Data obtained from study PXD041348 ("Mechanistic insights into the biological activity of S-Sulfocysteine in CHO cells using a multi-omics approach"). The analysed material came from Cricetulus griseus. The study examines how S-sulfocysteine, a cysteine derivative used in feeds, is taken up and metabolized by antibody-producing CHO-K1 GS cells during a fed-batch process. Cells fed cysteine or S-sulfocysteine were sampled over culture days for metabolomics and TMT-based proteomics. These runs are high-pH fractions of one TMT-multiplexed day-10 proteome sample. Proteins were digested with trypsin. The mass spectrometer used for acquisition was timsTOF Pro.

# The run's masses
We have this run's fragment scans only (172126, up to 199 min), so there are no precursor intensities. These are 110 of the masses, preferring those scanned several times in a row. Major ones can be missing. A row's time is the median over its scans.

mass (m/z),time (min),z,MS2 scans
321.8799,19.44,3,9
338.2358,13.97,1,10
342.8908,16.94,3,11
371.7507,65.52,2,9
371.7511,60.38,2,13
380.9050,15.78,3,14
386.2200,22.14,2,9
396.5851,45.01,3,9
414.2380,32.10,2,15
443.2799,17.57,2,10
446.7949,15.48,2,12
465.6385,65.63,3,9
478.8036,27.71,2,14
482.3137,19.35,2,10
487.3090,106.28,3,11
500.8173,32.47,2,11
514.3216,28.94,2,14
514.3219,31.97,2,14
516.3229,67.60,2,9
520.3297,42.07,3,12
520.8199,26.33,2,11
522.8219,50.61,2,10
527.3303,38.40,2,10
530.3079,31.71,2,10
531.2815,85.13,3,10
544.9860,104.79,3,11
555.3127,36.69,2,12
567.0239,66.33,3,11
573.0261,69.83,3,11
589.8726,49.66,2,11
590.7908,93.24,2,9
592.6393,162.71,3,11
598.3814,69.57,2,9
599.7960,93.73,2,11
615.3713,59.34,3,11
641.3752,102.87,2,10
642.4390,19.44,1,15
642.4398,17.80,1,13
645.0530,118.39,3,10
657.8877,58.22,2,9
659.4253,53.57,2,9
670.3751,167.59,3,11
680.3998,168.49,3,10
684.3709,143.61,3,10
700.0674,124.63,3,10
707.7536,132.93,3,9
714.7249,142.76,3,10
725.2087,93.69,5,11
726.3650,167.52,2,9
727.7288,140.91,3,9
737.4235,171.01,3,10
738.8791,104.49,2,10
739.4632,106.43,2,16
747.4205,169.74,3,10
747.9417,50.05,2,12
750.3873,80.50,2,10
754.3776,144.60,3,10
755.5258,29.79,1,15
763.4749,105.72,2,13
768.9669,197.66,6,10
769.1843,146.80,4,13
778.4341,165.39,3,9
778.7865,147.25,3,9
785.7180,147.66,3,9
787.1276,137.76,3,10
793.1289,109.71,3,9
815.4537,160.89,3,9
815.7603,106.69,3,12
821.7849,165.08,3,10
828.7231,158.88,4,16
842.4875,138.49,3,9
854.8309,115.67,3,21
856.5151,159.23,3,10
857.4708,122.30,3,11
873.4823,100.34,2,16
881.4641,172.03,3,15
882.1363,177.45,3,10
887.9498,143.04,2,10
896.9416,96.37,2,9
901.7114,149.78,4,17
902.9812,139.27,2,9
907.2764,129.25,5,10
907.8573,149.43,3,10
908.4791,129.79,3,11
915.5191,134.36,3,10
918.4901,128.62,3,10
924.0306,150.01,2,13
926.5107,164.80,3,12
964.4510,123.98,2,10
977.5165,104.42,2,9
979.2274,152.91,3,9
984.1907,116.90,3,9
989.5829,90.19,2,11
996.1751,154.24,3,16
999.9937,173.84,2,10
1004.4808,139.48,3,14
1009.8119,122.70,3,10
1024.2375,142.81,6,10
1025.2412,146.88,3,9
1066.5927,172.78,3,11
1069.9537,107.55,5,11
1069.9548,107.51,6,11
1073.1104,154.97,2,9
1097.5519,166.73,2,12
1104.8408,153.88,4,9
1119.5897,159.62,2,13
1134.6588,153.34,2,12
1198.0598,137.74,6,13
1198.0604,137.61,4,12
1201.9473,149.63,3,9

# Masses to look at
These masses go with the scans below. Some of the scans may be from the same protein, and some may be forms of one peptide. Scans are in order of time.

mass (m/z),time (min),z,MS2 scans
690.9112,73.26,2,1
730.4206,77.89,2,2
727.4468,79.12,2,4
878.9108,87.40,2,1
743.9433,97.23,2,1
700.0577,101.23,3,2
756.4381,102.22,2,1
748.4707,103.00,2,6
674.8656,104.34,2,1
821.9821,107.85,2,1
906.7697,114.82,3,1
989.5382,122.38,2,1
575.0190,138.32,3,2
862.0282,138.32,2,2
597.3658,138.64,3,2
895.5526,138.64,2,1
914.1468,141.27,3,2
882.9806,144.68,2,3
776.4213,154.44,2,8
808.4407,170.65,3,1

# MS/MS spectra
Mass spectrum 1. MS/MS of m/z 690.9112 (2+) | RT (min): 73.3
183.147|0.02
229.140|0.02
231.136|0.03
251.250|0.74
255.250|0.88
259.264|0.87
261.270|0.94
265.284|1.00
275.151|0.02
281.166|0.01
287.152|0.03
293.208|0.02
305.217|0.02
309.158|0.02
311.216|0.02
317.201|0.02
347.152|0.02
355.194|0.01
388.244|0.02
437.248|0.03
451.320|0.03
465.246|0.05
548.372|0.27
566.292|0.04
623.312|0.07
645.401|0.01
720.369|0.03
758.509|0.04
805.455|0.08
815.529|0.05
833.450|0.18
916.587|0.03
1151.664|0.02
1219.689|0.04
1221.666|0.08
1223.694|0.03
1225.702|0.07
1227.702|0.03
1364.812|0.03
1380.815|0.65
Matches:
1. [TMTpro]-C[Carbamidomethyl]TGPLPK[TMTpro] (0.90)
Protein: Sorting nexin-9 (H671_2g5527, A0A061IJ46)
Ion assignments: y1 (451.320), y2 (548.372), y4 (758.509), y5 (815.529), b1 (465.246), b2 (566.292), b3 (623.312), b4 (720.369), b5 (833.450), a1 (437.248), a5 (805.455), p (1380.815)

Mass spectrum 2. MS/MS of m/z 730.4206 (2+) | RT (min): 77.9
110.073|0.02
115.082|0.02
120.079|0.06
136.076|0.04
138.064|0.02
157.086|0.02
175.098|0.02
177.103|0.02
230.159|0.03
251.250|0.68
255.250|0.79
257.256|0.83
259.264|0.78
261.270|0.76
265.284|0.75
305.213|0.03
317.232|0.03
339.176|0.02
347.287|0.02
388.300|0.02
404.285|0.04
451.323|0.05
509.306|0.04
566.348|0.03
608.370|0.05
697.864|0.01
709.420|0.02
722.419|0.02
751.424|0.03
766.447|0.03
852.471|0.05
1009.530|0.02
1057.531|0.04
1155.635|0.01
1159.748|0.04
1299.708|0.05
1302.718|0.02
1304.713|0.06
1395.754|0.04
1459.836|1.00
Matches:
1. [TMTpro]-GFVTGGADK[TMTpro] (0.90)
Protein: WD repeat-containing protein 3 (Wdr3, A0A061IKB4)
Ion assignments: y1 (451.323), y2 (566.348), y5 (751.424), y6 (852.471), b2 (509.306), b3 (608.370), b4 (709.420), b5 (766.447), b8 (1009.530), p (1459.836), Imm-F (120.079), cleaved tag (305.213)

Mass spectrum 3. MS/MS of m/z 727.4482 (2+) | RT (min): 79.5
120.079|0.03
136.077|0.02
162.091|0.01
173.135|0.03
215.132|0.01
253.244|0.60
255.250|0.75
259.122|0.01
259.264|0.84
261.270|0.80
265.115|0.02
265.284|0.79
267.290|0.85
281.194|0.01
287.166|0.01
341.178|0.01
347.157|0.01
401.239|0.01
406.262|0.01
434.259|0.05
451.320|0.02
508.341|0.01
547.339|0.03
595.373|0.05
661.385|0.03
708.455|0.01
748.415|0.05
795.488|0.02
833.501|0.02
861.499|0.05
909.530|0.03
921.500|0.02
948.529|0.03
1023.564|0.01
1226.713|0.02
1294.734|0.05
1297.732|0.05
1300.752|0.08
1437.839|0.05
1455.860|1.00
Matches:
1. [TMTpro]-ALSVEAQK[TMTpro] (0.20)
2. [TMTpro]-ELNRNAK[TMTpro] at M+1 (0.10)
Protein: Palmitoyl-protein thioesterase ABHD10, mitochondrial (Abhd10, A0A8C2QLE0), if the peptide is right
Ion assignments, assuming the first: y1 (451.320), y5-NH3 (861.499), y6-NH3 (948.529)
Another precursor seems to contribute: [TMTpro]-EINSLSGK[TMTpro], 2+, precursor 728.44. Ions: y2 (508.341), b2 (547.339), y3 (595.373), b3 (661.385), y4 (708.455), b4 (748.415), y5 (795.488), y6 (909.530)

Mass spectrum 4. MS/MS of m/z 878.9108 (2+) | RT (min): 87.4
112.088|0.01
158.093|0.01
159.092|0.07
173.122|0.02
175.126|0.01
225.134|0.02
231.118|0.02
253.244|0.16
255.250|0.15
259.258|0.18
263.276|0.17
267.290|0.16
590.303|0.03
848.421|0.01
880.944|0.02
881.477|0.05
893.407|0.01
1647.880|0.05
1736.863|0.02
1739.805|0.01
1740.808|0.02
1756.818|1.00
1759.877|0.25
Matches:
1. [TMTpro]-SGNWDSTDAWGTR (0.60)
Protein: Sorting nexin-9 (H671_2g5527, A0A061IJ46), if the peptide is right
Ion assignments: y5 (590.303), y8 (893.407), y1-NH3 (158.093), p (1756.818), Imm-R-NH3 (112.088), Imm-W (159.092)

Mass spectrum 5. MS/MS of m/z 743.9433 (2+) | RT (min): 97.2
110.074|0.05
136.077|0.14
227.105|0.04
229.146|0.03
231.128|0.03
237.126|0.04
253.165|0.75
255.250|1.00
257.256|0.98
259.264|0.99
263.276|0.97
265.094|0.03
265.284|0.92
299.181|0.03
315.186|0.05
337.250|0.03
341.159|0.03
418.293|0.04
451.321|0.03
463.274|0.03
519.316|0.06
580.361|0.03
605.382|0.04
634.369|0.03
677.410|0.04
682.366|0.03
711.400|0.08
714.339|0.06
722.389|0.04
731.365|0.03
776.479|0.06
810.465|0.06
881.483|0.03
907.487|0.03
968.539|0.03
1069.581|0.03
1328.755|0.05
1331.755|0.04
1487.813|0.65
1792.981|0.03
Matches:
1. [TMTpro]-LTSAVMEK[TMTpro] (0.90)
Protein: CDC16 cell division cycle 16 (Cdc16, A0A8C2LKW1)
Ion assignments: y1 (451.321), y2 (580.361), y3 (711.400), y4 (810.465), y6 (968.539), y7 (1069.581), b1 (418.293), b4 (677.410), b5 (776.479)

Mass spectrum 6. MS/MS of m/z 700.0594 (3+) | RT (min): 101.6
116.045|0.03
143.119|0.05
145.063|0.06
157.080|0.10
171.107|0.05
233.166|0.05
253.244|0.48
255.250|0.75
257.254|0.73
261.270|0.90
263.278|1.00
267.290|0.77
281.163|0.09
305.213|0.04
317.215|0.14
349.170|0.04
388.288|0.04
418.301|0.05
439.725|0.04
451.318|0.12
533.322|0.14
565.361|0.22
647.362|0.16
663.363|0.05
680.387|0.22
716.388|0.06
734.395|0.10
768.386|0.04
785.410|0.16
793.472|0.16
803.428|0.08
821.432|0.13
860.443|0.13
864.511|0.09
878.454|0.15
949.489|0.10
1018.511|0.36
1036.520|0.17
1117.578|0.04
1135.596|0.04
Matches:
1. [TMTpro]-LDNSSGASVVAIDNK[TMTpro] (0.99)
Protein: TSC22 domain family protein 1 (I79_006541, G3H843)
Ion assignments: y1 (451.318), y2 (565.361), y3 (680.387), y4 (793.472), y5 (864.511), b1 (418.301), b2 (533.322), b3 (647.362), b4 (734.395), b5 (821.432), b6 (878.454), b7 (949.489), b8 (1036.520), b9 (1135.596), y3-NH3 (663.363), b4-H2O (716.388), b5-H2O (803.428), b6-H2O (860.443), b8-H2O (1018.511), b9-H2O (1117.578), cleaved tag (305.213)

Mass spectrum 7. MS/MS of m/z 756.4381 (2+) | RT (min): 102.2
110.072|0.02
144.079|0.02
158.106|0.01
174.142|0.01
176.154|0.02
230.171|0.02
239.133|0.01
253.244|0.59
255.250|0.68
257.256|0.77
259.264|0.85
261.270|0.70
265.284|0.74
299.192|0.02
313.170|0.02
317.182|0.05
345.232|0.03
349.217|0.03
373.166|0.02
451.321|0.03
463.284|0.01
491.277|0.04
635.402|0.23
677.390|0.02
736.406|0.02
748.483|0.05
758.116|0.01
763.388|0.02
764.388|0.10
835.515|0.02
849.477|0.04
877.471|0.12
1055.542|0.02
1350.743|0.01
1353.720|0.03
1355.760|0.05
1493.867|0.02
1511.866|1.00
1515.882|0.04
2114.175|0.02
Matches:
1. [TMTpro]-GEWSLPSK[TMTpro] (0.90)
Protein: Palmitoyl-protein thioesterase ABHD10, mitochondrial (Abhd10, A0A8C2QLE0)
Ion assignments: y1 (451.321), y3 (635.402), y4 (748.483), y5 (835.515), b2 (491.277), b4 (764.388), b5 (877.471), a2 (463.284), a5 (849.477), p (1511.866)

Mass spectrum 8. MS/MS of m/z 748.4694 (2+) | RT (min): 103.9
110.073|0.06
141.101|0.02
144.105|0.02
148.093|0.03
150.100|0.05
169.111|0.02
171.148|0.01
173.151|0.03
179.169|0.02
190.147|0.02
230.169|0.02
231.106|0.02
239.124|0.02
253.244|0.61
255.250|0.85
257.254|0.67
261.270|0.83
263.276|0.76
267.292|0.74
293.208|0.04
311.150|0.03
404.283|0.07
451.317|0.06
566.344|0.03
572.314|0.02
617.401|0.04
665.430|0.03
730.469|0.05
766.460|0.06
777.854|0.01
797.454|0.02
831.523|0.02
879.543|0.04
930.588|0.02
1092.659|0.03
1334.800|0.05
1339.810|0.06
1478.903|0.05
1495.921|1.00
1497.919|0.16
Matches:
1. [TMTpro]-VVNLTVDK[TMTpro] (0.90)
Protein: WD repeat-containing protein 3 (Wdr3, A0A061IKB4)
Ion assignments: y1 (451.317), y2 (566.344), y4 (766.460), y5 (879.543), y7 (1092.659), b1 (404.283), b3 (617.401), b4 (730.469), b5 (831.523), b6 (930.588), p (1495.921)

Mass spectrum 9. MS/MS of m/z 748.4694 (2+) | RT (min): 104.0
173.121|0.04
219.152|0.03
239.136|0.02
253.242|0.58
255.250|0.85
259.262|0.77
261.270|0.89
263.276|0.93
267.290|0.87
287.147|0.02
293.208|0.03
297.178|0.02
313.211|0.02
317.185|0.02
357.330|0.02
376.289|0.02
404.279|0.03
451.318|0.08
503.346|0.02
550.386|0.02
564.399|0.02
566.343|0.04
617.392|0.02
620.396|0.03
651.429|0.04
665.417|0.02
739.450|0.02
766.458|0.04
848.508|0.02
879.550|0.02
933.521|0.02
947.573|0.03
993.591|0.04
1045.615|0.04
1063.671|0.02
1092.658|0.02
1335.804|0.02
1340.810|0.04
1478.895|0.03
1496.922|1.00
The same precursor as scan 8 and at about the same time. Shared peaks include scan 8's b1, b3, y1, y2, y4, y5 and y7.
Matches:
1. [TMTpro]-VVNLTVDK[TMTpro] (0.90)
Protein: WD repeat-containing protein 3 (Wdr3, A0A061IKB4)
Ion assignments: y1 (451.318), y2 (566.343), y3 (665.417), y4 (766.458), y5 (879.550), y6 (993.591), y7 (1092.658), b1 (404.279), b2 (503.346), b3 (617.392), b7 (1045.615), a1 (376.289)

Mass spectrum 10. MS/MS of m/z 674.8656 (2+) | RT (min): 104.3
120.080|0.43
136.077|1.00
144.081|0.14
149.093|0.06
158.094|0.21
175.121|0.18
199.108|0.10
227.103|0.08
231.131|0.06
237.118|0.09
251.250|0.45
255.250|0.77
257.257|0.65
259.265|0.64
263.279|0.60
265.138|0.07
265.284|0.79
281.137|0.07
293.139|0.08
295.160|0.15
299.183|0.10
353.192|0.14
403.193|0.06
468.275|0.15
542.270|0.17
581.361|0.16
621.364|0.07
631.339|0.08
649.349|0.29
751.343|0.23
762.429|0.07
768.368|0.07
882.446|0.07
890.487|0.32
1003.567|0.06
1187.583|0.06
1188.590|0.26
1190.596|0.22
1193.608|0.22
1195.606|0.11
Matches:
1. [TMTpro]-YIPEGFYR (0.70)
Protein: Palmitoyl-protein thioesterase ABHD10, mitochondrial (Abhd10, A0A8C2QLE0), if the peptide is right
Ion assignments: y1 (175.121), y4 (542.270), y6 (768.368), b1 (468.275), b2 (581.361), y1-NH3 (158.094), y6-NH3 (751.343), Imm-F (120.080), Imm-Y (136.077)

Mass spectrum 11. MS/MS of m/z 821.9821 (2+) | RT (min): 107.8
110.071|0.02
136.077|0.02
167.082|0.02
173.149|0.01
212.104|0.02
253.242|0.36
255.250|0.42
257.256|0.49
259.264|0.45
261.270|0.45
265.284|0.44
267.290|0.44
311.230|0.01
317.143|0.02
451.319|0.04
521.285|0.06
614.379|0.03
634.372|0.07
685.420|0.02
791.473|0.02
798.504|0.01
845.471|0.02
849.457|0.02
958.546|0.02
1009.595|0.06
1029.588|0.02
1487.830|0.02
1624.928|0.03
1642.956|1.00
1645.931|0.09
Matches:
1. [TMTpro]-TDLPNLAYK[TMTpro] (0.90)
Protein: Palmitoyl-protein thioesterase ABHD10, mitochondrial (Abhd10, A0A8C2QLE0)
Ion assignments: y1 (451.319), y2 (614.379), y3 (685.420), y4 (798.504), y6 (1009.595), b2 (521.285), b3 (634.372), b5 (845.471), b6 (958.546), b7 (1029.588), p (1642.956), Imm-Y (136.077)

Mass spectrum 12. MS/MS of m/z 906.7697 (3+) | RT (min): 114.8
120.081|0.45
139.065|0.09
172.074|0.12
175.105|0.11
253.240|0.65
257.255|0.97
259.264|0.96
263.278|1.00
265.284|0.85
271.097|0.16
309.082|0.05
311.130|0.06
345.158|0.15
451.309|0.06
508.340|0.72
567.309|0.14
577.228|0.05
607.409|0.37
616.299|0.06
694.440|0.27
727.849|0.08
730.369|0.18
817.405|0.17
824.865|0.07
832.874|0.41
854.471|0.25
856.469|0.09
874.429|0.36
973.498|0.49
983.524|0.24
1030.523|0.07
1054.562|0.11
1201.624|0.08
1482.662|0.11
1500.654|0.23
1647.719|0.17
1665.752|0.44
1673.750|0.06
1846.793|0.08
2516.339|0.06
Matches:
1. [TMTpro]-FDYSGVGNSDGNFAEC[Carbamidomethyl]SVGK[TMTpro] (0.99)
Protein: Palmitoyl-protein thioesterase ABHD10, mitochondrial (Abhd10, A0A8C2QLE0)
Ion assignments: y2 (508.340), y3 (607.409), y4 (694.440), y5 (854.471), y6 (983.524), y7 (1054.562), y8 (1201.624), b2 (567.309), b3 (730.369), b4 (817.405), b5 (874.429), b6 (973.498), b7 (1030.523), b12-NH3 (1500.654), b13-NH3 (1647.719), b15-H2O (1846.793), Imm-F (120.081)

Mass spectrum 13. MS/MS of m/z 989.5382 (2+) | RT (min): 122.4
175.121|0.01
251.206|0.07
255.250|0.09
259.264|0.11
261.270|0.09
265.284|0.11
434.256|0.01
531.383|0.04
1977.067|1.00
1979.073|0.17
Matches:
1. [TMTpro]-LIPGC[Carbamidomethyl]EVIQATPYGR (0.60)
Protein: DENN domain-containing protein 4C isoform X3 (Dennd4c, A0A9J7FFS4), if the peptide is right
Ion assignments: y1 (175.121), b2 (531.383)

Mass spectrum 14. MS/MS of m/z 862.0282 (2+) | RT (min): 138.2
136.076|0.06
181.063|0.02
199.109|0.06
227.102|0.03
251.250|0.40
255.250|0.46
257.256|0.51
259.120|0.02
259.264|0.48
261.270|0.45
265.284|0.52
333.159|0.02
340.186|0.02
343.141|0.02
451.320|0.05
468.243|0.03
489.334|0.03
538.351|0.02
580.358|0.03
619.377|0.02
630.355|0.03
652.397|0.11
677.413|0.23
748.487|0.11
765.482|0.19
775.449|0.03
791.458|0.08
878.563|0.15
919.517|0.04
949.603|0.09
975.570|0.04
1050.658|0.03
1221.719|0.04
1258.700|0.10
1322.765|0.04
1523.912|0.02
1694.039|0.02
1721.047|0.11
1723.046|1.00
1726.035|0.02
Matches:
1. [TMTpro]-ELLDSLPLSK[TMTpro] (0.90)
Protein: CDC16 cell division cycle 16 (Cdc16, A0A8C2LKW1)
Ion assignments: y1 (451.320), y2 (538.351), y4 (748.487), b4 (775.449), b6 (975.570), p (1723.046)
Another precursor seems to contribute: [TMTpro]-ALYLIATNGTPELQNPEK[TMTpro], 3+, precursor 860.82. Ions: b2 (489.334), y2 (580.358), b3 (652.397), y3 (677.413), b4 (765.482), y4 (791.458), b5 (878.563), y5 (919.517), b6 (949.603), b9 (1221.719), y8 (1258.700), b10 (1322.765)

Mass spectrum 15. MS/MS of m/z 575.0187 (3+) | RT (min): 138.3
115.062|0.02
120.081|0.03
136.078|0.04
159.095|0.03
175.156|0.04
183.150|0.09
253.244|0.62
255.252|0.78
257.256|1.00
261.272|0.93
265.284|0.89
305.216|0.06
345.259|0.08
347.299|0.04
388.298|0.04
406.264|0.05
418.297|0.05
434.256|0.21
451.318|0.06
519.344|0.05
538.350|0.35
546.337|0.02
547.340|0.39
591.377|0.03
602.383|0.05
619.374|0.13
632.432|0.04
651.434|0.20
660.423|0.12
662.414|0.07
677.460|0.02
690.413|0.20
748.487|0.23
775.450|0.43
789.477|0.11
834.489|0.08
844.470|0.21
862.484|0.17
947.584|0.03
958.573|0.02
Same neutral mass as scan 14, in a different charge state and at about the same time. Shared peaks include scan 14's b4, y1, y2 and y4.
Matches:
1. [TMTpro]-ELLDSLPLSK[TMTpro] (0.99)
Protein: CDC16 cell division cycle 16 (Cdc16, A0A8C2LKW1)
Ion assignments: y1 (451.318), y2 (538.350), y3 (651.434), y4 (748.487), b1 (434.256), b2 (547.340), b3 (660.423), b4 (775.450), b5 (862.484), b5-H2O (844.470), a1 (406.264), a2 (519.344), a3 (632.432), a5 (834.489), cleaved tag (305.216)

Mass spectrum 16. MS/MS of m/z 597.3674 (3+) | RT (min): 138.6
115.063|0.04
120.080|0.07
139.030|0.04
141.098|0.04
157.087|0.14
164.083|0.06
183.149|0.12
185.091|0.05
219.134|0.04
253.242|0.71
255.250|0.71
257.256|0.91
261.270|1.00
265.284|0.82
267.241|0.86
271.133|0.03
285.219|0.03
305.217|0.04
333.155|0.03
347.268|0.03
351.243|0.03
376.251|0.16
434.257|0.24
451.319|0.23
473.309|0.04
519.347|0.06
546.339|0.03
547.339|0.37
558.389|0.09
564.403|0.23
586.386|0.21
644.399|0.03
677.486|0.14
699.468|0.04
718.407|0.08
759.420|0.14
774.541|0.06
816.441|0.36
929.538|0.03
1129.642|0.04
Matches:
1. [TMTpro]-ELPDGLSPLLK[TMTpro] (0.99)
Protein: Cdc42 effector protein 2 (Cdc42ep2, G3IIW1)
Ion assignments: y1 (451.319), y2 (564.403), y3 (677.486), y4 (774.541), b1 (434.257), b2 (547.339), b3 (644.399), b4 (759.420), b5 (816.441), a2 (519.347)

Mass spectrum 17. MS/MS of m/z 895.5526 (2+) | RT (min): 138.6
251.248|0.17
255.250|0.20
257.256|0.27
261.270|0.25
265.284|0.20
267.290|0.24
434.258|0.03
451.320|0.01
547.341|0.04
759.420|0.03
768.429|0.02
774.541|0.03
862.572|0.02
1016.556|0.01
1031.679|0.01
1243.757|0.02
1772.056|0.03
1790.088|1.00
The same neutral mass as scan 16, in a different charge state and at about the same time. Recurring here: that scan's b1, b2, b4, y1 and y4.
Matches:
1. [TMTpro]-ELPDGLSPLLK[TMTpro] (0.90)
Protein: Cdc42 effector protein 2 (Cdc42ep2, G3IIW1)
Ion assignments: y1 (451.320), y4 (774.541), y7 (1031.679), y9 (1243.757), b1 (434.258), b2 (547.341), b4 (759.420), b7 (1016.556), p (1790.088)

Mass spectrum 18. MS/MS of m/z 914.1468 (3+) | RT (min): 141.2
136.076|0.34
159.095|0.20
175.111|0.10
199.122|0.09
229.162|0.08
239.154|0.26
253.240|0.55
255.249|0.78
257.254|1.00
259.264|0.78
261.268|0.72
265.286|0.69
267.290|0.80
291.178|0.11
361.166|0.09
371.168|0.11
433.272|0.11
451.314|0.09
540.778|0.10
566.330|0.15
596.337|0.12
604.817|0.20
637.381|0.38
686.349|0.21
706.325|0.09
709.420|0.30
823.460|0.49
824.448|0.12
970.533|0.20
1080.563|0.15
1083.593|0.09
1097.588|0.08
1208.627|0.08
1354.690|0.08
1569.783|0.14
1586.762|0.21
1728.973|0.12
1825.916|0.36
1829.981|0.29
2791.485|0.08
Matches:
1. [TMTpro]-QYLDQQQYQSALFWADK[TMTpro] (0.99)
Protein: CDC16 cell division cycle 16 (Cdc16, A0A8C2LKW1)
Ion assignments: y1 (451.314), y3 (637.381), y4 (823.460), y5 (970.533), b1 (433.272), b2 (596.337), b3 (709.420), b4 (824.448), b6 (1080.563), b7 (1208.627), b10 (1586.762), Imm-Y (136.076)

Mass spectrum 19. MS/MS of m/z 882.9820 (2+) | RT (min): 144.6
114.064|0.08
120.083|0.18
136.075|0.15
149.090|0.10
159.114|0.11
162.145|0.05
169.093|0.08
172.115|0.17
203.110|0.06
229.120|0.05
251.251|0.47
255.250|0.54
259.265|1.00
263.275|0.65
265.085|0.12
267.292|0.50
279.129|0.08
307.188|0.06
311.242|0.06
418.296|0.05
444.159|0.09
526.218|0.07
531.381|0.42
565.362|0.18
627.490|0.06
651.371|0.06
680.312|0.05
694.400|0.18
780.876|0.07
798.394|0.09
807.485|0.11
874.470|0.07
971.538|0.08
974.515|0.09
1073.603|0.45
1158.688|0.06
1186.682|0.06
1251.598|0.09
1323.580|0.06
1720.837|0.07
Matches:
1. [TMTpro]-LIPGC[Carbamidomethyl]EVIQATPY (0.99)
Protein: DENN domain-containing protein 4C isoform X3 (Dennd4c, A0A9J7FFS4)
Ion assignments: y2 (279.129), b1 (418.296), b2 (531.381), b6 (974.515), b7 (1073.603), b8 (1186.682), a8 (1158.688), p-NH3++ (874.470), Imm-Y (136.075)

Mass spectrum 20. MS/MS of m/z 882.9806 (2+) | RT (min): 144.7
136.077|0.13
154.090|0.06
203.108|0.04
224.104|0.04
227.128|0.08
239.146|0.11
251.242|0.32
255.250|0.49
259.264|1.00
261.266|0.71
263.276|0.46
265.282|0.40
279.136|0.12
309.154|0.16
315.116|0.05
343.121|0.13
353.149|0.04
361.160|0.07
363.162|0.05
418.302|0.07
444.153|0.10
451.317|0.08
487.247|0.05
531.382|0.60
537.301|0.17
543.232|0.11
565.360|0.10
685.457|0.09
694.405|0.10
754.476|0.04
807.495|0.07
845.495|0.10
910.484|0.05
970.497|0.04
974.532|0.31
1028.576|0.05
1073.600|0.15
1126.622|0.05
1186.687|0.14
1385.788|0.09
The same precursor as scan 19 and at about the same time. The peaks in common include scan 19's b1, b2, b6, b7, b8 and y2.
Matches:
1. [TMTpro]-LIPGC[Carbamidomethyl]EVIQATPY (0.99)
Protein: DENN domain-containing protein 4C isoform X3 (Dennd4c, A0A9J7FFS4)
Ion assignments: y2 (279.136), b1 (418.302), b2 (531.382), b4 (685.457), b5 (845.495), b6 (974.532), b7 (1073.600), b8 (1186.687), b10 (1385.788), int. PGC[Carbamidomethyl] (315.116), int. PGC[Carbamidomethyl]E (444.153), Imm-Y (136.077)

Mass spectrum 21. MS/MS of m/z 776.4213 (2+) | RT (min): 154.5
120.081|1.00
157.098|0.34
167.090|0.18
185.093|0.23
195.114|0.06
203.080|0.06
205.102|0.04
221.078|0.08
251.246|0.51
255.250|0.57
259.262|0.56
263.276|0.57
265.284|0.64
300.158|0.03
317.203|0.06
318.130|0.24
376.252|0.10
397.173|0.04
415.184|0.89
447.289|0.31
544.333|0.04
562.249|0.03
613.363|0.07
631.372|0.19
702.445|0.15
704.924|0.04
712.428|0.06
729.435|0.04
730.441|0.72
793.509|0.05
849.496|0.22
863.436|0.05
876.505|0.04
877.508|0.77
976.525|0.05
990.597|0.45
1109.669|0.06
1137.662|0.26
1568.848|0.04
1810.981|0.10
Matches: none found

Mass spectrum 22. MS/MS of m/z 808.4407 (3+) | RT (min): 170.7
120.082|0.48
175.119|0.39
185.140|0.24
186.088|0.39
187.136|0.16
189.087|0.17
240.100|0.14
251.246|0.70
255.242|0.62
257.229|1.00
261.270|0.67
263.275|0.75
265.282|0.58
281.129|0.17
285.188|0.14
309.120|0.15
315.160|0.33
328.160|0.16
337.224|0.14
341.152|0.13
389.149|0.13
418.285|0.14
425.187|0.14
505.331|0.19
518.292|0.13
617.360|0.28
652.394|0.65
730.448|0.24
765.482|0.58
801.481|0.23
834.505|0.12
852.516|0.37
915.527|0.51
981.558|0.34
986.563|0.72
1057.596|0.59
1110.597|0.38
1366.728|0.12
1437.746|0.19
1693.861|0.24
Matches:
1. [TMTpro]-LSFLSEEQQAANALVETIR (0.99)
Protein: DENN domain-containing protein 4C isoform X3 (Dennd4c, A0A9J7FFS4)
Ion assignments: y1 (175.119), y4 (518.292), y5 (617.360), y6 (730.448), y7 (801.481), y8 (915.527), y9 (986.563), y10 (1057.596), b2 (505.331), b3 (652.394), b4 (765.482), b5 (852.516), b6 (981.558), b7 (1110.597), b9 (1366.728), b10 (1437.746), b13 (1693.861), b5-H2O (834.505), int. AN (186.088), int. QQA (328.160), Imm-F (120.082)

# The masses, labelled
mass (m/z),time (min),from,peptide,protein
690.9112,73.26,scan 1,[TMTpro]-C[Carbamidomethyl]TGPLPK[TMTpro],Sorting nexin-9 (A0A061IJ46)
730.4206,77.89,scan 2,[TMTpro]-GFVTGGADK[TMTpro],Wdr3
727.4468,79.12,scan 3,[TMTpro]-ALSVEAQK[TMTpro] (only a guess),"Abhd10, if the peptide is right"
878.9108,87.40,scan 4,[TMTpro]-SGNWDSTDAWGTR (uncertain),"Sorting nexin-9 (A0A061IJ46), if the peptide is right"
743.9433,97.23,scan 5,[TMTpro]-LTSAVMEK[TMTpro],Cdc16
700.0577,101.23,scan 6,[TMTpro]-LDNSSGASVVAIDNK[TMTpro],TSC22 domain family protein 1 (G3H843)
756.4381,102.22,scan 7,[TMTpro]-GEWSLPSK[TMTpro],Abhd10
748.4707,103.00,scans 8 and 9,[TMTpro]-VVNLTVDK[TMTpro],Wdr3
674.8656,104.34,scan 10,[TMTpro]-YIPEGFYR (uncertain),"Abhd10, if the peptide is right"
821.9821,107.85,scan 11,[TMTpro]-TDLPNLAYK[TMTpro],Abhd10
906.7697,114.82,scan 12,[TMTpro]-FDYSGVGNSDGNFAEC[Carbamidomethyl]SVGK[TMTpro],Abhd10
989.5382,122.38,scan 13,[TMTpro]-LIPGC[Carbamidomethyl]EVIQATPYGR (uncertain),"Dennd4c, if the peptide is right"
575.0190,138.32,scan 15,[TMTpro]-ELLDSLPLSK[TMTpro],Cdc16
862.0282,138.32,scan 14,[TMTpro]-ELLDSLPLSK[TMTpro],Cdc16
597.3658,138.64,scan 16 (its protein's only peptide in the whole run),[TMTpro]-ELPDGLSPLLK[TMTpro],Cdc42ep2 (rests on one peptide)
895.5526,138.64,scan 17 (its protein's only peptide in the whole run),[TMTpro]-ELPDGLSPLLK[TMTpro],Cdc42ep2 (rests on one peptide)
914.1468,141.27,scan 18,[TMTpro]-QYLDQQQYQSALFWADK[TMTpro],Cdc16
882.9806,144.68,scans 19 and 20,[TMTpro]-LIPGC[Carbamidomethyl]EVIQATPY,Dennd4c
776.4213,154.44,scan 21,unknown,-
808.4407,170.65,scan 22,[TMTpro]-LSFLSEEQQAANALVETIR,Dennd4c

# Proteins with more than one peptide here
- Scans 2, 8 and 9: 2 peptides of WD repeat-containing protein 3 (Wdr3, A0A061IKB4). These scans cover residues 281-288 and 508-516 of its 941 residues.
- Scans 5, 14, 15 and 18: 3 peptides of CDC16 cell division cycle 16 (Cdc16, A0A8C2LKW1). These scans cover residues 12-28, 183-192 and 253-260 of its 620 residues.
- Scans 7, 11 and 12: 3 peptides of Palmitoyl-protein thioesterase ABHD10, mitochondrial (Abhd10, A0A8C2QLE0). These scans cover residues 52-60, 101-120 and 192-199 of its 297 residues. Scans 3 and 10 may belong here too.
- Scans 19, 20 and 22: 2 peptides of DENN domain-containing protein 4C isoform X3 (Dennd4c, A0A9J7FFS4). These scans cover residues 111-123 and 1849-1867 of its 1960 residues. Scan 13 may belong here too.